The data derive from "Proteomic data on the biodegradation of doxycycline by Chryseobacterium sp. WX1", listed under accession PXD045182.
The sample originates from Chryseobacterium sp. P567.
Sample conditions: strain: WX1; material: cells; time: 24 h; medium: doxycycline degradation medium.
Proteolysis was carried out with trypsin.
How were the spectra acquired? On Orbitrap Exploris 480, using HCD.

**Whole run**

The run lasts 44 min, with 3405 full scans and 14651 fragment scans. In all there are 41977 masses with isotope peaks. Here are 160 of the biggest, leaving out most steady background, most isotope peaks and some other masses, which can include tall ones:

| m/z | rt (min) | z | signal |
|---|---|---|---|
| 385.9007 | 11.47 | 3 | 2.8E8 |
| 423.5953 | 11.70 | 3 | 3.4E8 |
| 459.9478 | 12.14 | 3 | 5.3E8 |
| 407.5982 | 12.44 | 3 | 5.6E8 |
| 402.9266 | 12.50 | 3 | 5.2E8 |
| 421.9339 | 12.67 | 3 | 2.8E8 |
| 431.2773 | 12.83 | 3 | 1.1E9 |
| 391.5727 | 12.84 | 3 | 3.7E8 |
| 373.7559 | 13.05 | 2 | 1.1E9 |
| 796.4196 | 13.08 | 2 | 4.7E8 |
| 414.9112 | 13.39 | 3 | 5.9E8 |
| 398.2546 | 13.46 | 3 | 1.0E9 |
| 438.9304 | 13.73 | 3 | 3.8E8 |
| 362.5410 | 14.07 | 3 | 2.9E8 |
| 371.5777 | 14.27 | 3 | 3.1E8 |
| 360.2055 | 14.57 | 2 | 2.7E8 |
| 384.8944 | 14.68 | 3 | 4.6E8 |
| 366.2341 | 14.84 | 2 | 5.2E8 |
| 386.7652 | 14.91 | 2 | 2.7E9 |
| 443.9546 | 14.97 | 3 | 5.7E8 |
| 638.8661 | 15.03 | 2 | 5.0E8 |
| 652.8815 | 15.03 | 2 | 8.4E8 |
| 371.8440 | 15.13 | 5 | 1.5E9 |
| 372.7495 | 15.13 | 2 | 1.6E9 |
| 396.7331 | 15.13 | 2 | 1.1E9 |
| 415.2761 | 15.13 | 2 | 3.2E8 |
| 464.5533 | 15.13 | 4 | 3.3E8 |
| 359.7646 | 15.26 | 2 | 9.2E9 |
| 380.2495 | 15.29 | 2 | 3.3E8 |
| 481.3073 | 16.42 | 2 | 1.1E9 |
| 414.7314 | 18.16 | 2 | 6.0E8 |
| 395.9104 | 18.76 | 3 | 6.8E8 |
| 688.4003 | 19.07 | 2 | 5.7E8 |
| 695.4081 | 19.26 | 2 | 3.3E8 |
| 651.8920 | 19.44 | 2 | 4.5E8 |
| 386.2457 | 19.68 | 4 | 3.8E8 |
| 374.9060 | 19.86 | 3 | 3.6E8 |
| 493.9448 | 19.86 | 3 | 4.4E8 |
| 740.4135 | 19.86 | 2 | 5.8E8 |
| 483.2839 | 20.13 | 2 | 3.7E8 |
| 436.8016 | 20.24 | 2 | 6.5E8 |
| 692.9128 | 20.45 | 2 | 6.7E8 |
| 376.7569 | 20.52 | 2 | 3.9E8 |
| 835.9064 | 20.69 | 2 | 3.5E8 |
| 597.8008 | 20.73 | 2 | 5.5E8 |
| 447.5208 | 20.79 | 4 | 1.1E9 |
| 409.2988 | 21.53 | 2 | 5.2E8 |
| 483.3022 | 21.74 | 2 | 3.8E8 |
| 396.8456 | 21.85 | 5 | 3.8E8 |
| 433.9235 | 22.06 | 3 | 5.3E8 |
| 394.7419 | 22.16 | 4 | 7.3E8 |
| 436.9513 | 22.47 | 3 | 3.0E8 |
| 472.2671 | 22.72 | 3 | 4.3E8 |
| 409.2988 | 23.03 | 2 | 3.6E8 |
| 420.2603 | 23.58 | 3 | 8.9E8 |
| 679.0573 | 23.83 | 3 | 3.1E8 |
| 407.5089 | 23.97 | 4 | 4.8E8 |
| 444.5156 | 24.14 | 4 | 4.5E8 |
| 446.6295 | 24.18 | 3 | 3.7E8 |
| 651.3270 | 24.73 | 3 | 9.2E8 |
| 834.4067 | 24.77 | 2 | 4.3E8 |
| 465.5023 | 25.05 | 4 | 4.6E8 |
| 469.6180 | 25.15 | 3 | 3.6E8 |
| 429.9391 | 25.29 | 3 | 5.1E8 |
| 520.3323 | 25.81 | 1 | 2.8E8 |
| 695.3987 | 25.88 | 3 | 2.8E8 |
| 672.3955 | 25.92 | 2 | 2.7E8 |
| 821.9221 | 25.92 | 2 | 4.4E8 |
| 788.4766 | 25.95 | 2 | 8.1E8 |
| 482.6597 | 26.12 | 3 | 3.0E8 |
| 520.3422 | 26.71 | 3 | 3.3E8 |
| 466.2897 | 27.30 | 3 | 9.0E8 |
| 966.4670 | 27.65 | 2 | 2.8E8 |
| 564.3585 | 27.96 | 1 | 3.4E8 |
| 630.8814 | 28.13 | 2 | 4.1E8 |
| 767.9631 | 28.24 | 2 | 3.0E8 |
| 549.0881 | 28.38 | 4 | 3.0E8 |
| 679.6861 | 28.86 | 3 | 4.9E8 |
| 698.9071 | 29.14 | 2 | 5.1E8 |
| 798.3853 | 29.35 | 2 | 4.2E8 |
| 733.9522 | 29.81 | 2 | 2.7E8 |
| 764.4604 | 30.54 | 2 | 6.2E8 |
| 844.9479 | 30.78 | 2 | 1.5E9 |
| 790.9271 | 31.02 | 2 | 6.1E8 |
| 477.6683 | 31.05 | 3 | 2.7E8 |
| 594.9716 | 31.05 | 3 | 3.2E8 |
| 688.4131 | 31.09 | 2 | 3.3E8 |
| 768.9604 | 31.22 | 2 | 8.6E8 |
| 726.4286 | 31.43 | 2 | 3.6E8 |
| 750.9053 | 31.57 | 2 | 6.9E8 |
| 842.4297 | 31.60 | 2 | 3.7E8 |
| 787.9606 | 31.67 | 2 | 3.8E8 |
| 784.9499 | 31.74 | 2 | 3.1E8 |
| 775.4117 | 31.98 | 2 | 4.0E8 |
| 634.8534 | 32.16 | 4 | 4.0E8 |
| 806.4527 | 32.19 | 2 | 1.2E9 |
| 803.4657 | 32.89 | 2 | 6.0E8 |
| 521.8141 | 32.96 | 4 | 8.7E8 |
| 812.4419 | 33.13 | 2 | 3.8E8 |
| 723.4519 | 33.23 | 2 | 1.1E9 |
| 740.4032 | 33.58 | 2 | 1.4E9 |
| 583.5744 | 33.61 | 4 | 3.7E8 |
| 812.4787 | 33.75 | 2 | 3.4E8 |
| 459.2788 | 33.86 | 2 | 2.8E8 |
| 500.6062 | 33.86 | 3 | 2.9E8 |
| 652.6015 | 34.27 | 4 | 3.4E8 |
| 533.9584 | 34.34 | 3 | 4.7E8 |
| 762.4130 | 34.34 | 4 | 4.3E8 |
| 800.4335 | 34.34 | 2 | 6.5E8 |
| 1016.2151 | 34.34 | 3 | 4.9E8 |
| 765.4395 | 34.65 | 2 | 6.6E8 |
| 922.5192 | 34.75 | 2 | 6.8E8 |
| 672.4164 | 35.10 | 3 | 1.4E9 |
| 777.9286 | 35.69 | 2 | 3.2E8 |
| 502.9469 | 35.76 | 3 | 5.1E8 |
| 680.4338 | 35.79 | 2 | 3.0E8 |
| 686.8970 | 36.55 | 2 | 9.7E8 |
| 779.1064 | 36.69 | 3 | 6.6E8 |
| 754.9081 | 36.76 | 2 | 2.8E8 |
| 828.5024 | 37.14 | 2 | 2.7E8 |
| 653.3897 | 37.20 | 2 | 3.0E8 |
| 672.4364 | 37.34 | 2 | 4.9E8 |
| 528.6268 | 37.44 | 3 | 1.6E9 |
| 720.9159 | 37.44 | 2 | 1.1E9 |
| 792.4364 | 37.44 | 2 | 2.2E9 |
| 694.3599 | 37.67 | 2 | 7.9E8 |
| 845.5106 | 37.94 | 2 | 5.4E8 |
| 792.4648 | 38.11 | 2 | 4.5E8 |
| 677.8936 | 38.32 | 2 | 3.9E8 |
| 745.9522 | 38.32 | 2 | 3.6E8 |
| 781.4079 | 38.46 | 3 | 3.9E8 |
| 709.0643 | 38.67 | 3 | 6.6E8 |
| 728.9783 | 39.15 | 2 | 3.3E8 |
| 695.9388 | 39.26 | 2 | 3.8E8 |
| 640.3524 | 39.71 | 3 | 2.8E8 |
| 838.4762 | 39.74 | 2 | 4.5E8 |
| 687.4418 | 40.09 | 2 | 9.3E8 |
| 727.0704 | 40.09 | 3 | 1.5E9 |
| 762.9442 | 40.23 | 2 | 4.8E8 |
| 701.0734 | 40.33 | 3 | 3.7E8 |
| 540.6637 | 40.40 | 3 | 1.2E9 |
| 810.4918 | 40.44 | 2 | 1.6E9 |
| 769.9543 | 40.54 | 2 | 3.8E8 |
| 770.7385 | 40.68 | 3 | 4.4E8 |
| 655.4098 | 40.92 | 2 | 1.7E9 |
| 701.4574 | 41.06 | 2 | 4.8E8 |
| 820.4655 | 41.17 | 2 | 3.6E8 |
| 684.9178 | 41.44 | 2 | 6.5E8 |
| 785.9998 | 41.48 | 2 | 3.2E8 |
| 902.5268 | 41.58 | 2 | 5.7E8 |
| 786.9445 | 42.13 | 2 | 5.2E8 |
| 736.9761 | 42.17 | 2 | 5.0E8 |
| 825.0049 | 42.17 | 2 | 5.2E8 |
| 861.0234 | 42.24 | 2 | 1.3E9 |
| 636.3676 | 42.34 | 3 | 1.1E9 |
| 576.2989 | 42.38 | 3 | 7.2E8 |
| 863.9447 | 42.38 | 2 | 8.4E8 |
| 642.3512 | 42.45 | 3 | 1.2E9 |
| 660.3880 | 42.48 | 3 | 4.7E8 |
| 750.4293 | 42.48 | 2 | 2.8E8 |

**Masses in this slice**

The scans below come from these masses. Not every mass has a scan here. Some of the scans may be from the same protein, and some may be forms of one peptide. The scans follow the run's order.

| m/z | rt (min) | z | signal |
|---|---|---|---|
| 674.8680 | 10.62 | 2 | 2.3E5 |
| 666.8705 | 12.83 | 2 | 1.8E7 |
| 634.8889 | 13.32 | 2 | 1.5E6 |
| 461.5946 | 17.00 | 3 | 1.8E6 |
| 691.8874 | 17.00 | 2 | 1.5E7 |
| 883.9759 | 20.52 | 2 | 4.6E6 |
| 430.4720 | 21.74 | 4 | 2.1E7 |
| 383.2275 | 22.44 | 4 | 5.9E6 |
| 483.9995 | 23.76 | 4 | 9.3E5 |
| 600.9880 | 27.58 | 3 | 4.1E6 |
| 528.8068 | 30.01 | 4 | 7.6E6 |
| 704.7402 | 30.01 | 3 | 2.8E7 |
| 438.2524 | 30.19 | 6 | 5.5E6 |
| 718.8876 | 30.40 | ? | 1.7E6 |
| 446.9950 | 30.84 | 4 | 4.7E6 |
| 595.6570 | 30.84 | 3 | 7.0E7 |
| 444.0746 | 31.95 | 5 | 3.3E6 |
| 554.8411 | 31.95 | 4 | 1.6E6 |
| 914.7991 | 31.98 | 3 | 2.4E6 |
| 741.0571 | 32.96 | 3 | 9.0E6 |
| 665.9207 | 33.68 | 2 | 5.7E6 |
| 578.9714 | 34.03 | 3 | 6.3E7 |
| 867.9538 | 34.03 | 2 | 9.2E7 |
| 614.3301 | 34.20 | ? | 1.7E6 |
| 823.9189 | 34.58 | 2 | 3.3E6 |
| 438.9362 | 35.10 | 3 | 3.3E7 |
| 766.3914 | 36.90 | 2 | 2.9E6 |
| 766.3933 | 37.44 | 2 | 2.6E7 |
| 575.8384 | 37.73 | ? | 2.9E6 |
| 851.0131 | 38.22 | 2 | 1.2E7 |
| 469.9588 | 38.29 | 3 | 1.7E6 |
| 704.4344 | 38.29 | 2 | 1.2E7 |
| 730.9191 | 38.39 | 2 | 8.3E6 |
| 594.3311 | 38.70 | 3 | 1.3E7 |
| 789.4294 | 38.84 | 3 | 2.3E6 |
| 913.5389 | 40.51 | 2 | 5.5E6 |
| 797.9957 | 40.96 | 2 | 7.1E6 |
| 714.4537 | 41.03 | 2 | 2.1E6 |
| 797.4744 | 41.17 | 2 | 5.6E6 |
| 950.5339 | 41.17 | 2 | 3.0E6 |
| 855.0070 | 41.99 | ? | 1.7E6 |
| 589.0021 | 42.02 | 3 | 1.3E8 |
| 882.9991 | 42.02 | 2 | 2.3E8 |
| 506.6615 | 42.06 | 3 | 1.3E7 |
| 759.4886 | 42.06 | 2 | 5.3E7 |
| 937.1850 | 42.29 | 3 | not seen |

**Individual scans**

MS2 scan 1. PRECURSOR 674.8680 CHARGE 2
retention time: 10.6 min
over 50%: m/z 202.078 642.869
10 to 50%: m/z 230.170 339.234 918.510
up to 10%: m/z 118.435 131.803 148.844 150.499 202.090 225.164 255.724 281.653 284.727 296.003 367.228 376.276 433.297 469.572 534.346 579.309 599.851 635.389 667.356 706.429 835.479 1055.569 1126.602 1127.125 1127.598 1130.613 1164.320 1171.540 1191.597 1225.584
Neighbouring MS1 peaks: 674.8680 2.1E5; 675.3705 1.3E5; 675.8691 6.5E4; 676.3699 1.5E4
ID: (+229.16)-HM(+15.99)EATTGK(+229.16)
Confidence in the match: 0.90
Peak identities:
precursor-CH4SO^2+	642.87
whole tag	230.17
a1	339.23
y7-CH4SO	918.51
b1	367.23
y2	433.30
y4	635.39
y3	534.35
b3-CH4SO	579.31
y6	835.48
y5	706.43
y1	376.28

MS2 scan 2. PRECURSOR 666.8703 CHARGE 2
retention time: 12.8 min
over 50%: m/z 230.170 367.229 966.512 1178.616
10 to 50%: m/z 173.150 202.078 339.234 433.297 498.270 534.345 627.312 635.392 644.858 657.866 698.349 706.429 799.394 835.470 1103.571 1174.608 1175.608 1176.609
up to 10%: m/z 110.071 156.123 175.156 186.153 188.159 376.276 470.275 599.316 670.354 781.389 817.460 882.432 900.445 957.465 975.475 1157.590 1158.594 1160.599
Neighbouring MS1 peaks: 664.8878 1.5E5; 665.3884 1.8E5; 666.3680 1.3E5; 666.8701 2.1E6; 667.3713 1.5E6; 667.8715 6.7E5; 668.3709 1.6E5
Compared with scan 1, the neutral mass is about 16.00 Da lighter. Shared peaks include that scan's b1, y1, y2, y3, y4, y5 and y6.
ID: (+229.16)-HMEATTGK(+229.16)
Confidence in the match: 0.99
Peak identities:
whole tag	230.17
b1	367.23
y7	966.51
y6	835.47
y5	706.43
b3	627.31
b2	498.27
y4	635.39
a1	339.23
y3	534.35
y2	433.30
b4	698.35
b5	799.39
precursor-H2O^2+	657.87
y1	376.28
a3	599.32
b6	900.45
a2	470.28
y6-H2O	817.46
imm. H	110.07
b5-H2O	781.39
b7	957.47
b6-H2O	882.43
a4	670.35

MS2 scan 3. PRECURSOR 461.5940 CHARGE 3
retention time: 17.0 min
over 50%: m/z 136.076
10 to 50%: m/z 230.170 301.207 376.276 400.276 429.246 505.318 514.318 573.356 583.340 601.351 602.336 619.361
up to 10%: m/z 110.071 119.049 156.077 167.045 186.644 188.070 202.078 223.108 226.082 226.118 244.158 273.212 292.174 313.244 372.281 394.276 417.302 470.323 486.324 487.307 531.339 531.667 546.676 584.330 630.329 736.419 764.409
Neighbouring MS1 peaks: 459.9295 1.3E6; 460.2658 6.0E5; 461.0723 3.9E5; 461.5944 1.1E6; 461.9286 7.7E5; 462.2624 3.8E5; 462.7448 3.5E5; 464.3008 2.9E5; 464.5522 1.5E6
ID: (+229.16)-AVNSYNEK(+229.16)
Confidence in the match: 0.99
Peak identities:
imm. Y	136.08
b4	601.35
b3	514.32
y3	619.36
y1	376.28
y3-NH3	602.34
whole tag	230.17
b2	400.28
y2	505.32
a4	573.36
b4-H2O	583.34
b1	301.21
y2-H2O	487.31
b4-NH3	584.33
b5	764.41
a5	736.42
a3	486.32
a2	372.28
a1	273.21
y2-H2O^2+	244.16

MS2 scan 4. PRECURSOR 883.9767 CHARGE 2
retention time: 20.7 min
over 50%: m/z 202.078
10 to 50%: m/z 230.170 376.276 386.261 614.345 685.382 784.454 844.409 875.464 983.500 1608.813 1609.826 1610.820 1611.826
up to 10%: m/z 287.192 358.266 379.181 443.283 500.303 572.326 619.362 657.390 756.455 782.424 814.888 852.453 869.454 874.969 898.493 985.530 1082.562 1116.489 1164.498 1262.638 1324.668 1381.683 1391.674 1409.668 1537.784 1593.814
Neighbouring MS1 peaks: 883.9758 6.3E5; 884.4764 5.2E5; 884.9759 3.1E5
Against scan 3, the neutral mass is about 384.18 Da heavier. Shared peaks include that scan's y1 and y3. Shifted by that mass: scan 3's b1 to 685.38 (b6 here), b2 to 784.45 (b7 here), b3 to 898.49 (b8 here), b4 to 985.53 (b9 here).
ID: (+229.16)-GVGGNAVNSYNEK(+229.16)
Confidence in the match: 0.99
Peak identities:
whole tag	230.17
precursor-NH3^2+	875.46
y1	376.28
b6	685.38
b7	784.45
y6	983.50
b5	614.35
b2	386.26
b8	898.49
y3	619.36
precursor-H2O^2+	874.97
a2	358.27
y5	869.45
a6	657.39
b1	287.19
y4	782.42
y11	1381.68
y7	1082.56
b9	985.53
b3	443.28
y10	1324.67
b12	1391.67
b4	500.30
a7	756.46
b11	1262.64

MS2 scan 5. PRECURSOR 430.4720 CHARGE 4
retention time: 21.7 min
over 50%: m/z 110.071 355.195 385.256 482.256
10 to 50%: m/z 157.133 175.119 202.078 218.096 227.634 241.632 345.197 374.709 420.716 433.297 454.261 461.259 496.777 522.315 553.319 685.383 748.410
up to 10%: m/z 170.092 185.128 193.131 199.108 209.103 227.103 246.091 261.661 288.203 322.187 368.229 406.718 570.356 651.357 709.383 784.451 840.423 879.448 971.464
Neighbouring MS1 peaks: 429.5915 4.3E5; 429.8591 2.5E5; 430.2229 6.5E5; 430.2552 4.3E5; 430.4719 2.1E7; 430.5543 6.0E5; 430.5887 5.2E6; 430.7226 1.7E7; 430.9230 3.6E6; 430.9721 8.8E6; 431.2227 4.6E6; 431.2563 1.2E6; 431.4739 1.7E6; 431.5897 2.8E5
ID: (+229.16)-DHINMMPEHPLR
Confidence in the match: 0.99
Peak identities:
imm. H	110.07
b4^2+	355.20
b2	482.26
y3	385.26
y6	748.41
b1	345.20
b5^2+	420.72
y1	175.12
y4	522.32
a2	454.26
int(NM-CO)	218.10
y6^2+	374.71
b2^2+	241.63
int(NM)	246.09
y2	288.20
y3^2+	193.13
y7	879.45
y4^2+	261.66
b4	709.38
int(PE)	227.10
y3-NH3	368.23
y5	651.36
b5	840.42
int(PE-CO)	199.11
b6	971.46

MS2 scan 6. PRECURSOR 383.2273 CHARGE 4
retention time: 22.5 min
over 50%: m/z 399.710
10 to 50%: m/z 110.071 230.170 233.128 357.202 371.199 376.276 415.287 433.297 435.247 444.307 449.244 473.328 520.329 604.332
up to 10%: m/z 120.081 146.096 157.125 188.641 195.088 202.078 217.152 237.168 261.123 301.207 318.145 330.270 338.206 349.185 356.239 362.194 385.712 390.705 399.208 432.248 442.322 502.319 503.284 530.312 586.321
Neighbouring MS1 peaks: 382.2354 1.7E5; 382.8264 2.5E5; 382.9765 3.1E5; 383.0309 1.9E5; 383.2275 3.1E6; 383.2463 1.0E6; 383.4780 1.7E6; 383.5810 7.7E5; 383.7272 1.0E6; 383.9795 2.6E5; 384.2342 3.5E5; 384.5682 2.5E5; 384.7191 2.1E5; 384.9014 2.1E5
ID: (+229.16)-AMATHGVLSGK(+229.16)
Confidence in the match: 0.99
Peak identities:
b6^2+	399.71
y2	433.30
y1	376.28
imm. H	110.07
whole tag	230.17
b5^2+	371.20
b4	604.33
b7^2+	449.24
y3	520.33
y2-H2O	415.29
b5-H2O^2+	362.19
b3	503.28
b4-H2O	586.32
b1	301.21
int(HG)	195.09
y3-H2O	502.32
b2	432.25
y1^2+	188.64
b6-H2O^2+	390.71
y2^2+	217.15

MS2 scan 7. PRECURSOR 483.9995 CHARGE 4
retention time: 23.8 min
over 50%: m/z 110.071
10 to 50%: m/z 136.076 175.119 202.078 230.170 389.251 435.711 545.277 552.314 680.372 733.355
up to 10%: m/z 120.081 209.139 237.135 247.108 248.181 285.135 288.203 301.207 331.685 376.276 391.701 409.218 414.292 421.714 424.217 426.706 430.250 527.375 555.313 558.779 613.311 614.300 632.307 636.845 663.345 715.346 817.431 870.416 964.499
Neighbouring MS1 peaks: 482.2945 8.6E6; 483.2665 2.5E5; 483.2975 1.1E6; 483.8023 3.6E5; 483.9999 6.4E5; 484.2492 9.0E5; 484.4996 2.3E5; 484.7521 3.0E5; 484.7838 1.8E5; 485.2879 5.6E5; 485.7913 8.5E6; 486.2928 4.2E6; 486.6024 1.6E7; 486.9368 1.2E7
ID: (+229.16)-AEN(+0.98)STHVFHQYTLR
Confidence in the match: 0.99
Peak identities:
imm. H	110.07
b3	545.28
y4	552.31
b6^2+	435.71
y1	175.12
y3	389.25
y5	680.37
b5	733.36
whole tag	230.17
imm. Y	136.08
b1	301.21
b4	632.31
y5-H2O^2+	331.69
b2	430.25
y6^2+	409.22
y7	964.50
int(HV-CO)	209.14
b6-H2O^2+	426.71
y5-NH3	663.35
y6	817.43
imm. F	120.08
b8^2+	558.78
y2	288.20
int(HV)	237.14
b5-H2O	715.35
int(FH)	285.14
b4-H2O	614.30
b6	870.42

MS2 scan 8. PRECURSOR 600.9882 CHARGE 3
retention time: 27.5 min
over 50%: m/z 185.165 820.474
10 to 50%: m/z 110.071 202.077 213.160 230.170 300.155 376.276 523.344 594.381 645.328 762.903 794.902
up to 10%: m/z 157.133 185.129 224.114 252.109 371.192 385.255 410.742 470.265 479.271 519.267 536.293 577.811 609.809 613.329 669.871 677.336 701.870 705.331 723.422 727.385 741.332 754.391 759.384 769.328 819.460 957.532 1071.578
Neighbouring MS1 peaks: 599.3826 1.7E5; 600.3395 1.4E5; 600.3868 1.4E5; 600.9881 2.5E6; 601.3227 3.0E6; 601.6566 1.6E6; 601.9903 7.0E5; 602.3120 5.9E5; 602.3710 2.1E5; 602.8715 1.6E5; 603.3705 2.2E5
ID: VLADLAM(+15.99)NHPEAFK(+229.16)
Confidence in the match: 0.99
Peak identities:
y5	820.47
a2	185.17
b2	213.16
y12-CH4SO^2+	762.90
imm. H	110.07
y3	594.38
int(LAD)	300.16
y1	376.28
whole tag	230.17
y12^2+	794.90
y9^2+	645.33
y2	523.34
y11-CH4SO^2+	727.39
y4	723.42
y9-CH4SO^2+	613.33
y10-CH4SO^2+	669.87
y6^2+	479.27
y10^2+	701.87
y11^2+	759.38
int(LA-CO)	157.13
y6-H2O^2+	470.27
y8-CH4SO^2+	577.81
y6	957.53
y5^2+	410.74
y8^2+	609.81
int(NH)	252.11
int(LA)	185.13
int(NH-CO)	224.11
y7	1071.58
y7^2+	536.29
int(ADLA)	371.19

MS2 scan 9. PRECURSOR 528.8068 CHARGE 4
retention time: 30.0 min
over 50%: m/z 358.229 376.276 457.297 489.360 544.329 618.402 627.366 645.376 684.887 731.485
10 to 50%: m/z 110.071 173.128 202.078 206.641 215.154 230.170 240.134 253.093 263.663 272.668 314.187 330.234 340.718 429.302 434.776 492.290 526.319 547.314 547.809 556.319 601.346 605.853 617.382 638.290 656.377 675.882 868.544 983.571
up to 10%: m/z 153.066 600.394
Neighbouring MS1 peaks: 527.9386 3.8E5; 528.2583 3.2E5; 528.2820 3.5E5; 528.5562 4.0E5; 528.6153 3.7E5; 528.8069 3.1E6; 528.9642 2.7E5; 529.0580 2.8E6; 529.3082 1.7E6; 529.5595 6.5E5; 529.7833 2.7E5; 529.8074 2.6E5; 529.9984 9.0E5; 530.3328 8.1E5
ID: (+229.16)-QVSTVGTVQDHLEIK(+229.16)
Confidence in the match: 0.99
Peak identities:
b1	358.23
y3	618.40
b4	645.38
b4-H2O	627.37
y1	376.28
b2	457.30
y4	731.49
y2	489.36
y10^2+	684.89
b3	544.33
b3-H2O	526.32
y10-H2O^2+	675.88
imm. H	110.07
whole tag	230.17
y5^2+	434.78
y5	868.54
y7-NH3^2+	547.81
y8^2+	605.85
y7-H2O^2+	547.31
y6	983.57
a4	617.38
y7^2+	556.32
a2	429.30
y9^2+	656.38
int(DH)	253.09
y6^2+	492.29
a1	330.23
y3-H2O	600.39

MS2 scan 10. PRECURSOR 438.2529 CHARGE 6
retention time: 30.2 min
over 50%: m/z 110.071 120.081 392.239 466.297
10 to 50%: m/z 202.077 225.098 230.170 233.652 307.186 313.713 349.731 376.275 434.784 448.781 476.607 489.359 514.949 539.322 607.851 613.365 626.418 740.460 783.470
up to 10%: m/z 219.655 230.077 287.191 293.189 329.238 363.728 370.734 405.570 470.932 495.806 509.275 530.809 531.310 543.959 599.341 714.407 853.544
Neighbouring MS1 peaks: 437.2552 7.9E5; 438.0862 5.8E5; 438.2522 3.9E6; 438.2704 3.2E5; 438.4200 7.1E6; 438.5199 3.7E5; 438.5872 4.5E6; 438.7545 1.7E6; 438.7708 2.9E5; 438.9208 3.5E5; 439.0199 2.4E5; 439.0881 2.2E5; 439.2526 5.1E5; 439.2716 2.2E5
ID: (+229.16)-VHFIGLVSN(+0.98)GGVHSHINHLK(+229.16)
Confidence in the match: 0.95
Peak identities:
b5^2+	392.24
imm. F	120.08
b2	466.30
imm. H	110.07
y1	376.28
y2	489.36
b3^2+	307.19
b3	613.37
b5	783.47
y11^3+	476.61
b2^2+	233.65
y8^2+	607.85
whole tag	230.17
y7^2+	539.32
y3	626.42
y12^3+	514.95
y4	740.46
y3^2+	313.71
b6^2+	448.78
int(HS)	225.10
b4^2+	363.73
b1	329.24
y6^2+	495.81
int(N(+0.98)GG)	230.08
y11^2+	714.41
y7-NH3^2+ 13C	531.31
y13^3+	543.96
y8^3+	405.57
y7-NH3^2+	530.81
y4^2+	370.73
b9^2+	599.34
y5	853.54

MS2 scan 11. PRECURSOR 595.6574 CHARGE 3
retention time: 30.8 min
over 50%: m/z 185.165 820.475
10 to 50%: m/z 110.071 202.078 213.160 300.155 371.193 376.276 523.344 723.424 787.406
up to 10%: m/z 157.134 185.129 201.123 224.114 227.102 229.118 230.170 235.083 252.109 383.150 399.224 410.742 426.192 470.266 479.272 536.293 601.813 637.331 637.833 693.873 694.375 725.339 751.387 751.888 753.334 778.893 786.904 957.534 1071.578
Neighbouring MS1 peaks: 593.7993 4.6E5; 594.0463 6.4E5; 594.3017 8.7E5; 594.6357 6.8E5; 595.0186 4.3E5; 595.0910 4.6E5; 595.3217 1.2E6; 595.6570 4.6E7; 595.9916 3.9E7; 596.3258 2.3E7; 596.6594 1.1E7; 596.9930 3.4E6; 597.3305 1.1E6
Relative to scan 8, the neutral mass is about 15.99 Da lighter. Shared peaks include that scan's y2, y4, y5, y5^2+, y6, y6^2+, y7 and y7^2+. Shifted by that mass, divided by the ion's charge: scan 8's y8^2+ to 601.81, y9^2+ to 637.33, y10^2+ to 693.87, y11^2+ to 751.39, y12^2+ to 786.90.
ID: VLADLAMNHPEAFK(+229.16)
Confidence in the match: 0.99
Peak identities:
y5	820.48
a2	185.17
b2	213.16
imm. H	110.07
int(LAD)	300.16
y1	376.28
y12^2+ 13C	787.41
y2	523.34
y4	723.42
int(ADLA)	371.19
whole tag	230.17
int(NH)	252.11
y6^2+	479.27
y5^2+	410.74
y12^2+	786.90
y6-H2O^2+	470.27
y9^2+ 13C	637.83
int(LA)	185.13
y9^2+	637.33
int(NH-CO)	224.11
y10^2+ 13C	694.38
y11^2+ 13C	751.89
y6	957.53
int(LA-CO)	157.13
int(MNH)	383.15
y10^2+	693.87
y11^2+	751.39
y8^2+	601.81
int(DL)	229.12
y7	1071.58
int(DL-CO)	201.12
y7^2+	536.29
int(PE)	227.10
b4	399.22

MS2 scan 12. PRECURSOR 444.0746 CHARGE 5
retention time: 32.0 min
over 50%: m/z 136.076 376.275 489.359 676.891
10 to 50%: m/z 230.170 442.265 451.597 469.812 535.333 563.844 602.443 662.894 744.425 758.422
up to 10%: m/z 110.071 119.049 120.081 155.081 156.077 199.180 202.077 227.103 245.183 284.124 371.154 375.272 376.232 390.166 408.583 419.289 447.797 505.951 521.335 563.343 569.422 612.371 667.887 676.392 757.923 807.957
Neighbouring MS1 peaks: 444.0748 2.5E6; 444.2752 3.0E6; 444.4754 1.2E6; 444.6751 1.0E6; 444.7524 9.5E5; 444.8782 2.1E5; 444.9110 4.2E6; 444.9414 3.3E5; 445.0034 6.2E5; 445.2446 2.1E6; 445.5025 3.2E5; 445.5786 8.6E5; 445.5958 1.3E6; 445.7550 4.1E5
ID: (+229.16)-K(+229.16)IHTMGPEYVIIK(+229.16)
Confidence in the match: 0.99
Peak identities:
b8^2+	676.89
imm. Y	136.08
y1	376.28
y2	489.36
b6^2+	563.84
b9^2+	758.42
b8^3+	451.60
b5^2+	535.33
y3	602.44
b4^2+	469.81
whole tag	230.17
b6^3+	376.23
b3^2+	419.29
imm. H	110.07
b7^2+	612.37
b9^3+	505.95
int(PE)	227.10
int(GPE)	284.12
b10^2+	807.96
b7^3+	408.58
int(GP)	155.08
y2^2+	245.18
int(PEY)	390.17
b8-H2O^2+	667.89

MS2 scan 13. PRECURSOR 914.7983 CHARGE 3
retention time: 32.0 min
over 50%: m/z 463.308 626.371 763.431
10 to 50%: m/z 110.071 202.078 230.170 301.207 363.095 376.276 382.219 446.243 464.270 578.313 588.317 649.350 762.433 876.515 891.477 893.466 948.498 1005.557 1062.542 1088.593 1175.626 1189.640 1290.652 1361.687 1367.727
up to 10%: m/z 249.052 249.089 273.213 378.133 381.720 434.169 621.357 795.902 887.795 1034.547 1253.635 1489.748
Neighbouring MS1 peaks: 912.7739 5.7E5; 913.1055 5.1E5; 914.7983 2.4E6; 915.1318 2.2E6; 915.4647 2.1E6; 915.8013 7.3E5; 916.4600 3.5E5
ID: (+229.16)-AYNALEGNIDAQTM(+15.99)EIHYSK(+229.16)
Confidence in the match: 0.99
Peak identities:
y4	763.43
y3	626.37
y2	463.31
b5	762.43
b4	649.35
b6	891.48
imm. H	110.07
y4^2+	382.22
b8	1062.54
whole tag	230.17
b10	1290.65
y1	376.28
b3	578.31
y5	876.52
b9	1175.63
b7	948.50
precursor-CH4SO^3+	893.47
b11	1361.69
b1	301.21
y8-CH4SO	1189.64
y7-CH4SO	1088.59
y6	1005.56
b2	464.27
b12	1489.75
int(TM(+15.99)E)	378.13
a4	621.36
a1	273.21
y8	1253.64
a8	1034.55
int(TM(+15.99))	249.09

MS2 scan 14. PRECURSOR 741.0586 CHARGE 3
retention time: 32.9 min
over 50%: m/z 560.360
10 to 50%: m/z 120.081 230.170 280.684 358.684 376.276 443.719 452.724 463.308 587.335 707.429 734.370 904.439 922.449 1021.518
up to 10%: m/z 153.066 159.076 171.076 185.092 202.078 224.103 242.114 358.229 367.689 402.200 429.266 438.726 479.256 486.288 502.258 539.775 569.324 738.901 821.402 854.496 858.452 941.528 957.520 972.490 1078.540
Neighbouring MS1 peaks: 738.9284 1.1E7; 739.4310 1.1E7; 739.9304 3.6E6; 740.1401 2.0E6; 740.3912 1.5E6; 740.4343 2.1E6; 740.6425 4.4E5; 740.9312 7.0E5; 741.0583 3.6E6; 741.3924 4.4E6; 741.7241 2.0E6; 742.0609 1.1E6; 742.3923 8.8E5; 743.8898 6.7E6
ID: (+229.16)-QAGTM(+15.99)STVGTTSFFPSK(+229.16)
Confidence in the match: 0.99
Peak identities:
y3	560.36
y4	707.43
imm. F	120.08
y1	376.28
b7	922.45
y2	463.31
whole tag	230.17
b8	1021.52
b5	734.37
y3^2+	280.68
b7-H2O	904.44
b4	587.34
y5	854.50
y6	941.53
b9	1078.54
int(PS)	185.09
b4-H2O	569.32
b6	821.40
b7-CH4SO	858.45
b1	358.23
b8-CH4SO	957.52
int(GT)	159.08
b2	429.27
b3	486.29

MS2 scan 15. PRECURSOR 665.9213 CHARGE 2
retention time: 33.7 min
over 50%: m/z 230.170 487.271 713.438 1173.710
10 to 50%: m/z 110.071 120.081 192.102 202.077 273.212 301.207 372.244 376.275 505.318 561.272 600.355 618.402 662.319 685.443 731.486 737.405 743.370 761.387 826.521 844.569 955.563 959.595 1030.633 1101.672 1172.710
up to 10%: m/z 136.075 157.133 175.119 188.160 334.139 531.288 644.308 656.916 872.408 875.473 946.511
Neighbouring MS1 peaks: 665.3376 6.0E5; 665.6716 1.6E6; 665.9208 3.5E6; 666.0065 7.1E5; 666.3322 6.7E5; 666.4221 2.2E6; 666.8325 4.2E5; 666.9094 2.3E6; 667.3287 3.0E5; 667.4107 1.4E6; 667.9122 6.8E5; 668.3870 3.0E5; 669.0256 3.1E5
ID: (+229.16)-AADILIEK(+229.16)
Confidence in the match: 0.99
Peak identities:
b3	487.27
whole tag	230.17
b5	713.44
y1	376.28
y5	844.57
b4	600.36
y2	505.32
b6	826.52
y4	731.49
y3	618.40
b1	301.21
b7	955.56
y7	1030.63
b2	372.24
a1	273.21
y6	959.60
a5	685.44
precursor-H2O^2+	656.92
Probably mixed in: (+229.16)-DTDTVIAIEEM(+15.99)GEIGR (3+, m/z 665.34): y1 175.12, y5 531.29, b3 561.27, b4 662.32, b5 761.39

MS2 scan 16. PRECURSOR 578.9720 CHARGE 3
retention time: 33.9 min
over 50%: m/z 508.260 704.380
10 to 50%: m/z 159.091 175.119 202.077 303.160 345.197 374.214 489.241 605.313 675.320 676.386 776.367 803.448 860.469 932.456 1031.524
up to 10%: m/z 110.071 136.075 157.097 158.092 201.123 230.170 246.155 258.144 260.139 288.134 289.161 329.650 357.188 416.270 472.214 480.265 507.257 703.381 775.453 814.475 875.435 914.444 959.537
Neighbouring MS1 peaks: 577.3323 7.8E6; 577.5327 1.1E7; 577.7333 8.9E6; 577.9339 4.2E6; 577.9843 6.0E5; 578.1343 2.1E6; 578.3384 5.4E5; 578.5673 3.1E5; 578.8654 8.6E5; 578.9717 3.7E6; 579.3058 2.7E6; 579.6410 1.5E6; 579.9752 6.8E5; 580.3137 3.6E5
ID: (+229.16)-DYPVVGVTWDQAR
Confidence in the match: 0.99
Peak identities:
b2	508.26
b4	704.38
y6	776.37
y8	932.46
b6	860.47
y5	675.32
y3	374.21
y4	489.24
a4	676.39
b3	605.31
b1	345.20
y1	175.12
y9	1031.52
imm. W	159.09
b5	803.45
a2	480.27
whole tag	230.17
int(TW-CO)	260.14
y7	875.44
int(VG)	157.10
int(GVT)	258.14
a5	775.45
int(TW)	288.13
y1-NH3	158.09
y5-NH3^2+	329.65
y2	246.16
int(VT)	201.12
y8-H2O	914.44
y3-NH3	357.19
imm. Y	136.08
y4-NH3	472.21
y9-H2O^2+	507.26
b7	959.54

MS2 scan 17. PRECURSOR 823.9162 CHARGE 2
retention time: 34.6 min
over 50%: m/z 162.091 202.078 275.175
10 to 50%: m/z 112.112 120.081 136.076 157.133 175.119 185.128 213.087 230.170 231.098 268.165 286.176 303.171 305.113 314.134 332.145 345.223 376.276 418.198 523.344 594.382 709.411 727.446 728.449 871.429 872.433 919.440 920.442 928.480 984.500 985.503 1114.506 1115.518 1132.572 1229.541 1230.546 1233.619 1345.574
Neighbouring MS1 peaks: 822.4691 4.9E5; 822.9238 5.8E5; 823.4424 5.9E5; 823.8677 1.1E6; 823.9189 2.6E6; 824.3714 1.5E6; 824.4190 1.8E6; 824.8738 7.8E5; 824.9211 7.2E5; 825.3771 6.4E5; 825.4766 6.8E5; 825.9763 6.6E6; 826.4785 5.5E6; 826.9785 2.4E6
ID: AITETFGSMDAFK(+229.16)
Confidence in the match: 0.99
Peak identities:
y1	376.28
whole tag	230.17
y3	594.38
y7 13C	985.50
a2	157.13
y7	984.50
y2	523.34
y4	709.41
b2	185.13
int(TET-H2O)	314.13
imm. F	120.08
b3-H2O	268.17
int(TET)	332.15
b3	286.18

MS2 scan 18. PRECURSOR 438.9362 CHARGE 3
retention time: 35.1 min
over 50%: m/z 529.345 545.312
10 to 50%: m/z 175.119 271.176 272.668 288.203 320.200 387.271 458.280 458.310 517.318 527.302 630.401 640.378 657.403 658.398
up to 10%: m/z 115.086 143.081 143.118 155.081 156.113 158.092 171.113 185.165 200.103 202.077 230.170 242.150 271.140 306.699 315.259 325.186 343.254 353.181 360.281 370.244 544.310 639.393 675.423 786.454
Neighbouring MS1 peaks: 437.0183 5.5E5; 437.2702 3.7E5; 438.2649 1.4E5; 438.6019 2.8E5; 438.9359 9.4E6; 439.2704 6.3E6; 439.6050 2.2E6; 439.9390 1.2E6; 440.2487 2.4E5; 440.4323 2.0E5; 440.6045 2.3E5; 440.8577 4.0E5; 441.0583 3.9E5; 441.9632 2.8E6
ID: (+229.16)-LDSIQAAVLR
Confidence in the match: 0.99
Peak identities:
b3	545.31
y5	529.35
b2	458.28
b4	658.40
y6	657.40
y1	175.12
y4	458.31
a3	517.32
b3-H2O	527.30
a4	630.40
y3	387.27
y2	288.20
y2-NH3	271.18
b1	343.25
int(IQ)	242.15
b5	786.45
y1-NH3	158.09
whole tag	230.17
int(AV-CO)	143.12
int(AA-CO)	115.09
y3-NH3	370.24
int(QAA)	271.14
int(AV)	171.11
int(QA)	200.10
int(AA)	143.08
a1	315.26

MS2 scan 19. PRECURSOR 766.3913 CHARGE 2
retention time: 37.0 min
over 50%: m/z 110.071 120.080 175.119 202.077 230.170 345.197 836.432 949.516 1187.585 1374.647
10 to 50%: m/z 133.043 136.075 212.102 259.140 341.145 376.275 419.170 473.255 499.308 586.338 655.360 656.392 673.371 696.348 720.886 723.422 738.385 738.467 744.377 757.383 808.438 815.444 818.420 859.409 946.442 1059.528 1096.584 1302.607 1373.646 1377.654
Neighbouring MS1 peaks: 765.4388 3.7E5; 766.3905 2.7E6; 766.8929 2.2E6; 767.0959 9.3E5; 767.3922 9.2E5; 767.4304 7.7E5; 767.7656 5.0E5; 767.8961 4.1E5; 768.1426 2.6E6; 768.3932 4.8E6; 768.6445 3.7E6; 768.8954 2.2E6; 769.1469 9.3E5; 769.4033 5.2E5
ID: (+229.16)-DQLSYLFC(+57.02)TR
Confidence in the match: 0.99
Peak identities:
whole tag	230.17
imm. F	120.08
b5	836.43
b6	949.52
y9	1187.59
b1	345.20
y1	175.12
y7	946.44
imm. Y	136.08
b2	473.26
b4	673.37
y8	1059.53
b7	1096.58
b3	586.34
y3-NH3	419.17
precursor-H2O^2+	757.38
imm. C(cam)	133.04
b4-H2O	655.36
a5	808.44
y2-NH3	259.14
b5-H2O	818.42
y6	859.41
y5	696.35

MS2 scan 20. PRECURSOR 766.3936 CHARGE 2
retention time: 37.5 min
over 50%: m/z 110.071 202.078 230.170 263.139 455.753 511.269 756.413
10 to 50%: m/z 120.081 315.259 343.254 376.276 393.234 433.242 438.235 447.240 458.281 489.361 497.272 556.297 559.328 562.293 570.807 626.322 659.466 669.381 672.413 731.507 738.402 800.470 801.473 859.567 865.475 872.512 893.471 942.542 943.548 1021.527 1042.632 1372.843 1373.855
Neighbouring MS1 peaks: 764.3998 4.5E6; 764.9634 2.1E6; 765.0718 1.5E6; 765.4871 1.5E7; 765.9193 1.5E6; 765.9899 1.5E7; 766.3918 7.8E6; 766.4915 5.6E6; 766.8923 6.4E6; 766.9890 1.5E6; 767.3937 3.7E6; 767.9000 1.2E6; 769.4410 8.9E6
ID: (+229.16)-YYLSHQFTPF
Confidence in the match: 0.99
Peak identities:
b4	756.41
whole tag	230.17
b6^2+	511.27
imm. H	110.07
y2	263.14
b5	893.47
b3	669.38
b5^2+	447.24
b4-H2O	738.40
b2	556.30
a5	865.48
b5-H2O^2+	438.24
b6	1021.53
b8-H2O^2+	626.32
b1	393.23
imm. F	120.08

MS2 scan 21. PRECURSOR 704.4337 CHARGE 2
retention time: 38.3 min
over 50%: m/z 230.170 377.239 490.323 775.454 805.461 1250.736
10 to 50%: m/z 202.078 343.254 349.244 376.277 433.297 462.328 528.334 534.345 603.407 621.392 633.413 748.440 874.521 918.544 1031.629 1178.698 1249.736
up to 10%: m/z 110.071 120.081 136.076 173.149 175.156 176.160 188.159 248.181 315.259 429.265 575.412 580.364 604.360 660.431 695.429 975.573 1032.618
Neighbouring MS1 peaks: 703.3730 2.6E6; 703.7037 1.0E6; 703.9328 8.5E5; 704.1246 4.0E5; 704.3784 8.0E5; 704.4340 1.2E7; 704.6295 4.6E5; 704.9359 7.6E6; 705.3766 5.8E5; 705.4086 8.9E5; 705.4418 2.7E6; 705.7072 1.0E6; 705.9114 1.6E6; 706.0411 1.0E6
ID: (+229.16)-FLIGDVTGK(+229.16)
Confidence in the match: 0.99
Peak identities:
whole tag	230.17
b2	490.32
y6	805.46
b1	377.24
b5	775.45
y4	633.41
y7	918.54
b3	603.41
y8	1031.63
y3	534.35
y2	433.30
a1	349.24
y1	376.28
b6	874.52
a2	462.33
y5	748.44
b4	660.43
imm. F	120.08
b7	975.57
a3	575.41
precursor-H2O^2+	695.43

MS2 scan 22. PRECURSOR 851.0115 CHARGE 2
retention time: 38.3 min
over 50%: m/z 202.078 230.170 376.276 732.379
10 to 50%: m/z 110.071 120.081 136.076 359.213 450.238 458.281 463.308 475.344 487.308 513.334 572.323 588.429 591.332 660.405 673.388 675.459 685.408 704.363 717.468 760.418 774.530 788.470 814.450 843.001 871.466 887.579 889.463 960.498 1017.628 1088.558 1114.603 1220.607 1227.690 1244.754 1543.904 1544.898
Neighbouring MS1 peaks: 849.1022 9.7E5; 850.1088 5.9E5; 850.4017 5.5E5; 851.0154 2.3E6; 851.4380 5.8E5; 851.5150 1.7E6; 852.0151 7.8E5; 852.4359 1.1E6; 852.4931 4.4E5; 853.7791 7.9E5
ID: (+229.16)-EVNIEGIEIVK(+229.16)
Confidence in the match: 0.99
Peak identities:
whole tag	230.17
y1	376.28
b1	359.21
b3	572.32
y2	475.34
b2	458.28
y6	887.58
b5	814.45
b6	871.47
y3	588.43
y4	717.47
b4	685.41

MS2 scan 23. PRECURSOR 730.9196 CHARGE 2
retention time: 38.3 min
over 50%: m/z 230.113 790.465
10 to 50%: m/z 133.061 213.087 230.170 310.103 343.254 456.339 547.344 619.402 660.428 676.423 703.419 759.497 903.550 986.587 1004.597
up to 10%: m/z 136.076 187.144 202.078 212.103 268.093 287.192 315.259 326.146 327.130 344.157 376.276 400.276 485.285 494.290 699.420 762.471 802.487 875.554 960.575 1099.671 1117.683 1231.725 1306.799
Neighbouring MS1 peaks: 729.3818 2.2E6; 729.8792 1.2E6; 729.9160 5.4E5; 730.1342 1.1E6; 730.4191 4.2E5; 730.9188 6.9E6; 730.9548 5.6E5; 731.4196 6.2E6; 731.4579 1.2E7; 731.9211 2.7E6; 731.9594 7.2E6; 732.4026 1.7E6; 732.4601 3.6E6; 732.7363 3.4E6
ID: (+229.16)-IIYGNLTINPN
Confidence in the match: 0.99
Peak identities:
y2	230.11
b5	790.47
b7	1004.60
whole tag	230.17
b2	456.34
b6	903.55
b7-H2O	986.59
b1	343.25
b3	619.40
b4	676.42
y2-NH3	213.09
y1	133.06
b9	1231.73
y3	344.16
y3-NH3	327.13
a6	875.55
a1	315.26
imm. Y	136.08
a5	762.47
b8-H2O	1099.67
y2-H2O	212.10
b8	1117.68
y3-H2O	326.15

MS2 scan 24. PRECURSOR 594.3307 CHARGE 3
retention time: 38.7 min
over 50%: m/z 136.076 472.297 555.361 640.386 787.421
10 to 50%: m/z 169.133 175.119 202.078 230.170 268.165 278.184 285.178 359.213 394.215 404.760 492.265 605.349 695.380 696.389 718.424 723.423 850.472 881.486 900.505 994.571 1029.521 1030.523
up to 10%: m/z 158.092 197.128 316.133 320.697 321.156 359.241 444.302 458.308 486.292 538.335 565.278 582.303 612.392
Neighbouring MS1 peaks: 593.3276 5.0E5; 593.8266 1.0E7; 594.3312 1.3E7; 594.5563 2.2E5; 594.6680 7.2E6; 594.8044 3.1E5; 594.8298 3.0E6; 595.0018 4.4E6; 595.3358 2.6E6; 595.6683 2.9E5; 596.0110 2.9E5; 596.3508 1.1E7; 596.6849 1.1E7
ID: (+229.16)-EIPAM(+15.99)IYYPVALR
Confidence in the match: 0.90
Peak identities:
b4	640.39
imm. Y	136.08
y5	555.36
b5	787.42
b2	472.30
y6	718.42
y7	881.49
y1	175.12
y8	994.57
whole tag	230.17
b5-CH4SO	723.42
b6	900.51
int(PVA)	268.17
b1	359.21
int(PV-CO)	169.13
y5^2+	278.18
y3	359.24
a4	612.39
y5-NH3	538.34
y1-NH3	158.09
int(PV)	197.13
y4	458.31
int(PAM(+15.99))	316.13
a2	444.30

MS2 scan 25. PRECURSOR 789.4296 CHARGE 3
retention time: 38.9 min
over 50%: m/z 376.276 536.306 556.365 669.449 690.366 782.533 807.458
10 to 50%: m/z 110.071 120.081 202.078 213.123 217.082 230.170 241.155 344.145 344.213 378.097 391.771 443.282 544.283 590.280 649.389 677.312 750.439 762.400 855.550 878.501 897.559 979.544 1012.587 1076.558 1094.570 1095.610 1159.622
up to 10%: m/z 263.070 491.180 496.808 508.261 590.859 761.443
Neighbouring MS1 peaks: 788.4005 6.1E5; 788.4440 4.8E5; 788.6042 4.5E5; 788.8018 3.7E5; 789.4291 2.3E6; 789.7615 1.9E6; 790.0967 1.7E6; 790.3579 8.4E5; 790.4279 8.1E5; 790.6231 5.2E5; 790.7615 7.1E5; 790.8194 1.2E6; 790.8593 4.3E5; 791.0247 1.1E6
ID: (+229.16)-NVILIDDM(+15.99)IDTAGTLC(+57.02)K(+229.16)
Confidence in the match: 0.99
Peak identities:
b4	669.45
y2	536.31
y5	807.46
b3	556.37
y1	376.28
b5	782.53
b7	1012.59
whole tag	230.17
y3	649.39
b2	443.28
b8	1159.62
y4	750.44
b6	897.56
int(DDM(+15.99))	378.10
y6	878.50
y8	1094.57
y7	979.54
int(IDD)	344.15
y8-H2O	1076.56
b1	344.21
int(DT)	217.08
int(DM(+15.99))	263.07
int(IDDM(+15.99))	491.18

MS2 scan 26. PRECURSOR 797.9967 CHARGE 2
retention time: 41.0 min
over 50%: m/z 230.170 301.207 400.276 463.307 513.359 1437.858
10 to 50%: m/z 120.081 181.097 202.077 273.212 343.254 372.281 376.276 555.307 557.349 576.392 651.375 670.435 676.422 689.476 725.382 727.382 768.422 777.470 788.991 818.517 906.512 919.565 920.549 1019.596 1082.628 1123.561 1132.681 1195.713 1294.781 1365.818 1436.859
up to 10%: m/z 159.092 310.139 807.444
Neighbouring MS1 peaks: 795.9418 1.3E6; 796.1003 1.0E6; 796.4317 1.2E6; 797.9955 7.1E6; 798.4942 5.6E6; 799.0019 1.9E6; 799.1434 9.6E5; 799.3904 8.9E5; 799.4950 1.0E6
ID: (+229.16)-AVLYTELLSK(+229.16)
Confidence in the match: 0.99
Peak identities:
whole tag	230.17
b2	400.28
b1	301.21
b3	513.36
y2	463.31
y7	1082.63
b6	906.51
y6	919.57
b7	1019.60
y8	1195.71
y1	376.28
b4	676.42
y3	576.39
y4	689.48
b8	1132.68
a1	273.21
y5	818.52
y9	1294.78
b5	777.47
a2	372.28
precursor-H2O^2+	788.99

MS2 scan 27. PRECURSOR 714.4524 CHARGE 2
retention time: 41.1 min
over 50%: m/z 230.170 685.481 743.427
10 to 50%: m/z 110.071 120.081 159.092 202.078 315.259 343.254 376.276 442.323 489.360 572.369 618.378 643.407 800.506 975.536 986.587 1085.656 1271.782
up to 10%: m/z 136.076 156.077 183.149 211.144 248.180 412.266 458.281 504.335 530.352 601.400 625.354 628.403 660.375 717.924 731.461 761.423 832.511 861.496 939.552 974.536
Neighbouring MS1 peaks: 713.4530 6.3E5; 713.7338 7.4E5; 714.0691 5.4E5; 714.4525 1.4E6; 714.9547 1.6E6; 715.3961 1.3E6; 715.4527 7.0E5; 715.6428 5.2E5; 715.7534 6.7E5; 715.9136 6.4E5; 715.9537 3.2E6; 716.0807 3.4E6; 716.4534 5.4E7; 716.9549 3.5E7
ID: (+229.16)-IVWDPVLK(+229.16)
Confidence in the match: 0.99
Peak identities:
y4	685.48
whole tag	230.17
b4	743.43
y1	376.28
b1	343.25
b2	442.32
imm. W	159.09
a1	315.26
y2	489.36
y7	1085.66
y6	986.59
y5	800.51
b3	628.40
b6	939.55

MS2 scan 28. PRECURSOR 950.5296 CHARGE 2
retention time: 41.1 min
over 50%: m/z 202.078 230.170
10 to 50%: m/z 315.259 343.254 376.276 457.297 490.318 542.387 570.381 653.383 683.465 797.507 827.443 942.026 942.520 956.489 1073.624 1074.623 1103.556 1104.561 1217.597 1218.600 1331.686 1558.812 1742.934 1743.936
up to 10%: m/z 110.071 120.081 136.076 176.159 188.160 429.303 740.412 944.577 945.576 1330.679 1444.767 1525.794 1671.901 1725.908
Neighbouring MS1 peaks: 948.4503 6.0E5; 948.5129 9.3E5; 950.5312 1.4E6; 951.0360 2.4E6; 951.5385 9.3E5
ID: (+229.16)-LNLLNFESSYNK(+229.16)
Confidence in the match: 0.99
Peak identities:
whole tag	230.17
b2	457.30
b3	570.38
b1	343.25
b4	683.47
y1	376.28
y5	827.44
b5	797.51
a3	542.39
y2	490.32
a1	315.26
y8	1217.60
y7 13C	1104.56
precursor-NH3^2+	942.03
b7 13C	1074.62
b7	1073.62
y6	956.49
y3	653.38
y7	1103.56
y4	740.41
imm. Y	136.08
imm. F	120.08
b6 13C	945.58
y9	1330.68
b6	944.58
a2	429.30

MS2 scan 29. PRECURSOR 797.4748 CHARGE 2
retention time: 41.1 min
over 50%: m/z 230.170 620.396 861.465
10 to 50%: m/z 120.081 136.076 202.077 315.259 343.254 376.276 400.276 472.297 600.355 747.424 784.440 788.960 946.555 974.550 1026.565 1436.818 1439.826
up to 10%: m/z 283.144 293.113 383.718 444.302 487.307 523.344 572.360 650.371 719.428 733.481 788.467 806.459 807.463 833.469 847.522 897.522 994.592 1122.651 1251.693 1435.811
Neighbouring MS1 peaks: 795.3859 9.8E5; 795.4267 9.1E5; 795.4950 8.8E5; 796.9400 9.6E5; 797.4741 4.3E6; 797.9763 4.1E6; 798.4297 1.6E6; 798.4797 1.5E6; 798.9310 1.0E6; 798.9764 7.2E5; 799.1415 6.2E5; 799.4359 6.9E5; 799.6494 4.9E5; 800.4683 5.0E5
ID: (+229.16)-LEQFNIPFK(+229.16)
Confidence in the match: 0.99
Peak identities:
y3	620.40
b5	861.47
whole tag	230.17
b6	974.55
y1	376.28
imm. F	120.08
b2	472.30
b3	600.36
b1	343.25
a6	946.56
b4	747.42
a1	315.26
precursor-NH3^2+	788.96
y4	733.48
y6	994.59
y5	847.52
a5	833.47
y7	1122.65
a4	719.43
y8	1251.69
a2	444.30
a3	572.36
y2	523.34
precursor-H2O^2+	788.47

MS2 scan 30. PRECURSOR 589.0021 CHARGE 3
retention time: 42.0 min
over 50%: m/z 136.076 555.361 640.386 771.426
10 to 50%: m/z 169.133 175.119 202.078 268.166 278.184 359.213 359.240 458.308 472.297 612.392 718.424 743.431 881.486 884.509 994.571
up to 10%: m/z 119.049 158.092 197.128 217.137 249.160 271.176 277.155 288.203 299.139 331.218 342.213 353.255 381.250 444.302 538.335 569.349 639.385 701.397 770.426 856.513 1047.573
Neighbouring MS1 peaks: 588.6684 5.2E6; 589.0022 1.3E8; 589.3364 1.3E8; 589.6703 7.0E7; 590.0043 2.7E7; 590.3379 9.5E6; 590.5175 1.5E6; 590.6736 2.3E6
Compared with scan 24, this peptide measures about 15.99 Da lighter. Shared peaks include scan 24's y1, y3, y4, y5, y5^2+, y6, y7 and y8. Moved by the same mass: scan 24's b5 to 771.43, b6 to 884.51.
ID: (+229.16)-EIPAMIYYPVALR
Confidence in the match: 0.99
Peak identities:
imm. Y	136.08
b5	771.43
y5	555.36
b4	640.39
y7	881.49
b2	472.30
y6	718.42
b6	884.51
b1	359.21
y1	175.12
a5	743.43
y5^2+	278.18
int(PVA)	268.17
int(PV-CO)	169.13
y4	458.31
y3	359.24
a4	612.39
y8	994.57
y5-NH3	538.34
int(PV)	197.13
a2	444.30
b3	569.35
b7	1047.57
y3-NH3	342.21
int(IY-CO)	249.16
a6	856.51
y2	288.20
int(PVAL)	381.25
y1-NH3	158.09
y2-NH3	271.18
y6-NH3	701.40
a1	331.22
int(IY)	277.16

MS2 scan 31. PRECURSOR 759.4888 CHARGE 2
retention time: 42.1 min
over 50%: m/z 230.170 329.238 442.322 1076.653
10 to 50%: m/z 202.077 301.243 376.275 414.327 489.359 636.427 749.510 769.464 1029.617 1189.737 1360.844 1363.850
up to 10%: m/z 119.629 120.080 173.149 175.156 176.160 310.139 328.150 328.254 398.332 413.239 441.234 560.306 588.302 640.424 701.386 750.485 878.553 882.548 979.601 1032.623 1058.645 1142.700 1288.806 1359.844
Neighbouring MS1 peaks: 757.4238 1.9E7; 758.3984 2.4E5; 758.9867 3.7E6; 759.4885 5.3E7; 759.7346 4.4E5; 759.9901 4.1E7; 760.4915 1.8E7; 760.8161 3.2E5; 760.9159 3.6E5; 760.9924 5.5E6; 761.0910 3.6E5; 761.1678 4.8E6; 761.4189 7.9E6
ID: (+229.16)-VIPTEIFIK(+229.16)
Confidence in the match: 0.99
Peak identities:
y7	1076.65
b1	329.24
b2	442.32
whole tag	230.17
y1	376.28
a1	301.24
y3	636.43
y8	1189.74
y2	489.36
b5	769.46
a2	414.33
y4	749.51
b7	1029.62
b6	882.55
int(IPTE)	441.23
int(PTE)	328.15
y6	979.60
b8	1142.70
int(PTEIF)	588.30
y5	878.55
int(PTEIFI)	701.39
int(PTE-H2O)	310.14
b4	640.42
y7-H2O	1058.65
precursor-H2O^2+	750.49
imm. F	120.08

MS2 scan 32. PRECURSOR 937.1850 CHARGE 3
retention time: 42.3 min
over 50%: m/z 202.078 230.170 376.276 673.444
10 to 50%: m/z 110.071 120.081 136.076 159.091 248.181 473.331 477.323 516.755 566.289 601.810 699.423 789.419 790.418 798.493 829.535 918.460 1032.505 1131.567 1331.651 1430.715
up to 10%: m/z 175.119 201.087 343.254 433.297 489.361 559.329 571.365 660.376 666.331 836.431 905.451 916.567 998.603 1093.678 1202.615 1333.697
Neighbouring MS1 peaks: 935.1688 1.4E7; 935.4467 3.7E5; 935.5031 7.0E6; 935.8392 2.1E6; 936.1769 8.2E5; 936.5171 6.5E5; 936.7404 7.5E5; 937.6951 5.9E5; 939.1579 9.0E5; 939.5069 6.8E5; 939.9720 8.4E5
ID: (+229.16)-LLDQVISLPMHTELDEEQLK(+229.16)
Confidence in the match: 0.90
Peak identities:
whole tag	230.17
y1	376.28
imm. H	110.07
b5	798.49
b4	699.42
b1	343.25
b3	571.37
y2	489.36
b7	998.60
y9	1333.70
b8-H2O	1093.68

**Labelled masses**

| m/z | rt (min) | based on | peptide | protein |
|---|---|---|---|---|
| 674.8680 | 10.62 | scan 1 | (+229.16)-HM(+15.99)EATTGK(+229.16) | gpmI |
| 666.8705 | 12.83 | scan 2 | (+229.16)-HMEATTGK(+229.16) | gpmI |
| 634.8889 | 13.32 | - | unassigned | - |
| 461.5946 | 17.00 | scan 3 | (+229.16)-AVNSYNEK(+229.16) | T9SS type A sorting domain-containing protein (A0A411DSN7) |
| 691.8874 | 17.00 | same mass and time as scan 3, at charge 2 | (+229.16)-AVNSYNEK(+229.16) | T9SS type A sorting domain-containing protein (A0A411DSN7) |
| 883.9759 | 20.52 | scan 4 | (+229.16)-GVGGNAVNSYNEK(+229.16) | T9SS type A sorting domain-containing protein (A0A411DSN7) |
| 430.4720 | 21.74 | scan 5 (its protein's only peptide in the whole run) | (+229.16)-DHINMMPEHPLR | Purine nucleoside phosphorylase (A0A411DHM4) (rests on one peptide) |
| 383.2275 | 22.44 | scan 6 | (+229.16)-AMATHGVLSGK(+229.16) | ribose-phosphate diphosphokinase (A0A1Z3W6P0) |
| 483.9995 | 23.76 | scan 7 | (+229.16)-AEN(+0.98)STHVFHQYTLR | DegT/DnrJ/EryC1/StrS family aminotransferase (A0AAD0YS62) |
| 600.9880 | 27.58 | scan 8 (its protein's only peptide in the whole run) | VLADLAM(+15.99)NHPEAFK(+229.16) | rplT (rests on one peptide) |
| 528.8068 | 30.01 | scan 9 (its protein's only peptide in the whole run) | (+229.16)-QVSTVGTVQDHLEIK(+229.16) | AMP-binding protein (A0A411DJU1) (rests on one peptide) |
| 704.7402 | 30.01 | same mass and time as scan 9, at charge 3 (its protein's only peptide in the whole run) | (+229.16)-QVSTVGTVQDHLEIK(+229.16) | AMP-binding protein (A0A411DJU1) (rests on one peptide) |
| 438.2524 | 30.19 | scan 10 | (+229.16)-VHFIGLVSN(+0.98)GGVHSHINHLK(+229.16) | gpmI |
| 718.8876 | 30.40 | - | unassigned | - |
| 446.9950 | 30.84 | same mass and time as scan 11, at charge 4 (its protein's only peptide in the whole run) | VLADLAMNHPEAFK(+229.16) | rplT (rests on one peptide) |
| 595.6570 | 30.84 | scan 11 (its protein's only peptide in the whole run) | VLADLAMNHPEAFK(+229.16) | rplT (rests on one peptide) |
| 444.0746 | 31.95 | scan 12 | (+229.16)-K(+229.16)IHTMGPEYVIIK(+229.16) | Sugar kinase (A0A411DQR2) |
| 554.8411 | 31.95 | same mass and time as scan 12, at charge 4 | (+229.16)-K(+229.16)IHTMGPEYVIIK(+229.16) | Sugar kinase (A0A411DQR2) |
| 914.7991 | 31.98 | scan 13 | (+229.16)-AYNALEGNIDAQTM(+15.99)EIHYSK(+229.16) | Superoxide dismutase (A0A411DNS1) |
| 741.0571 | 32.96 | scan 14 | (+229.16)-QAGTM(+15.99)STVGTTSFFPSK(+229.16) | DegT/DnrJ/EryC1/StrS family aminotransferase (A0AAD0YS62) |
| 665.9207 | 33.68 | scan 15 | (+229.16)-AADILIEK(+229.16) | ribose-phosphate diphosphokinase (A0A1Z3W6P0) |
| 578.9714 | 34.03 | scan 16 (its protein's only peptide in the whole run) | (+229.16)-DYPVVGVTWDQAR | gldK (or a close relative) (rests on one peptide) |
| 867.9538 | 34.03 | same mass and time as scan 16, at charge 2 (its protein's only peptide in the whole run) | (+229.16)-DYPVVGVTWDQAR | gldK (or a close relative) (rests on one peptide) |
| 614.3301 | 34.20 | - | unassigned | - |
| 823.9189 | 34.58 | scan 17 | AITETFGSMDAFK(+229.16) | Superoxide dismutase (A0A411DNS1) |
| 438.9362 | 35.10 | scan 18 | (+229.16)-LDSIQAAVLR | DegT/DnrJ/EryC1/StrS family aminotransferase (A0AAD0YS62) |
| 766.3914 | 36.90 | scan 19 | (+229.16)-DQLSYLFC(+57.02)TR | ribose-phosphate diphosphokinase (A0A1Z3W6P0) |
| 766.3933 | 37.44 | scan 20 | (+229.16)-YYLSHQFTPF | Porin (A0A411DR30) |
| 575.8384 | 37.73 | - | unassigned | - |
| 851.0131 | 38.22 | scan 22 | (+229.16)-EVNIEGIEIVK(+229.16) | Sugar kinase (A0A411DQR2) |
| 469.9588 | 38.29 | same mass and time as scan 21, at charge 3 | (+229.16)-FLIGDVTGK(+229.16) | ribose-phosphate diphosphokinase (A0A1Z3W6P0) |
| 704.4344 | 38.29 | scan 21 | (+229.16)-FLIGDVTGK(+229.16) | ribose-phosphate diphosphokinase (A0A1Z3W6P0) |
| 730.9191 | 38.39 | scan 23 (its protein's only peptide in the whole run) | (+229.16)-IIYGNLTINPN | Right-handed parallel beta-helix repeat-containing protein (A0A411DHS1) (rests on one peptide) |
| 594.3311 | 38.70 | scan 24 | (+229.16)-EIPAM(+15.99)IYYPVALR | DegT/DnrJ/EryC1/StrS family aminotransferase (A0AAD0YS62) |
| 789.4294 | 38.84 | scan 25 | (+229.16)-NVILIDDM(+15.99)IDTAGTLC(+57.02)K(+229.16) | ribose-phosphate diphosphokinase (A0A1Z3W6P0) |
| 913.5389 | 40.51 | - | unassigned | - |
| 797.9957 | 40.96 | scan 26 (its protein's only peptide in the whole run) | (+229.16)-AVLYTELLSK(+229.16) | Response regulator transcription factor (A0A411DLB1) (rests on one peptide) |
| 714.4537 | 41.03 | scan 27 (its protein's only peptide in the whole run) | (+229.16)-IVWDPVLK(+229.16) | hydroxymethylpyrimidine kinase (A0A411DNY3) (rests on one peptide) |
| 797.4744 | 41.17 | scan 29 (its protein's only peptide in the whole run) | (+229.16)-LEQFNIPFK(+229.16) | Ring-cleaving dioxygenase (A0A411DKV8) (rests on one peptide) |
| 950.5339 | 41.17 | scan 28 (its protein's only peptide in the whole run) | (+229.16)-LNLLNFESSYNK(+229.16) | Hydroxymethylglutaryl-CoA lyase (A0A1Z3W6E8) (rests on one peptide) |
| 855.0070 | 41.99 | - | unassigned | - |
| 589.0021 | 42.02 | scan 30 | (+229.16)-EIPAMIYYPVALR | DegT/DnrJ/EryC1/StrS family aminotransferase (A0AAD0YS62) |
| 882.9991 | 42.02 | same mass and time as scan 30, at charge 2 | (+229.16)-EIPAMIYYPVALR | DegT/DnrJ/EryC1/StrS family aminotransferase (A0AAD0YS62) |
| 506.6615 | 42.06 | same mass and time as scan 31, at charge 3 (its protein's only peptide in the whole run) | (+229.16)-VIPTEIFIK(+229.16) | FMN-binding negative transcriptional regulator (A0A411DI56) (rests on one peptide) |
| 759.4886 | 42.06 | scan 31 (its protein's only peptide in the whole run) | (+229.16)-VIPTEIFIK(+229.16) | FMN-binding negative transcriptional regulator (A0A411DI56) (rests on one peptide) |
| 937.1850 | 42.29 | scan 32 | (+229.16)-LLDQVISLPMHTELDEEQLK(+229.16) | DegT/DnrJ/EryC1/StrS family aminotransferase (A0AAD0YS62) |

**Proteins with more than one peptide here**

- Scans 1, 2 and 10: 2 peptides of 2,3-bisphosphoglycerate-independent phosphoglycerate mutase (gpmI, A0A411DTC7, Chryseobacterium indologenes). These scans cover residues 110-129 and 170-177 of its 513 residues.
- Scans 3 and 4: 2 peptides of T9SS type A sorting domain-containing protein (EU348_20210, A0A411DSN7, Chryseobacterium indologenes). These scans cover residues 244-256 of its 657 residues.
- Scans 6, 15, 19, 21 and 25: 5 peptides of ribose-phosphate diphosphokinase (EG352_15785, A0A1Z3W6P0, Chryseobacterium indologenes). These scans cover residues 3-12, 205-238 and 245-255 of its 312 residues.
- Scans 7, 14, 18, 24, 30 and 32: 5 peptides of DegT/DnrJ/EryC1/StrS family aminotransferase (EG352_00270, A0AAD0YS62, Chryseobacterium indologenes). These scans cover residues 176-192, 237-246, 282-295, 312-324 and 344-363 of its 374 residues.
- Scans 12 and 22: 2 peptides of Sugar kinase (EU348_16525, A0A411DQR2, Chryseobacterium indologenes). These scans cover residues 65-75 and 192-204 of its 307 residues.
- Scans 13 and 17: 2 peptides of Superoxide dismutase (EU348_12600, A0A411DNS1, Chryseobacterium indologenes). These scans cover residues 30-49 and 118-130 of its 224 residues.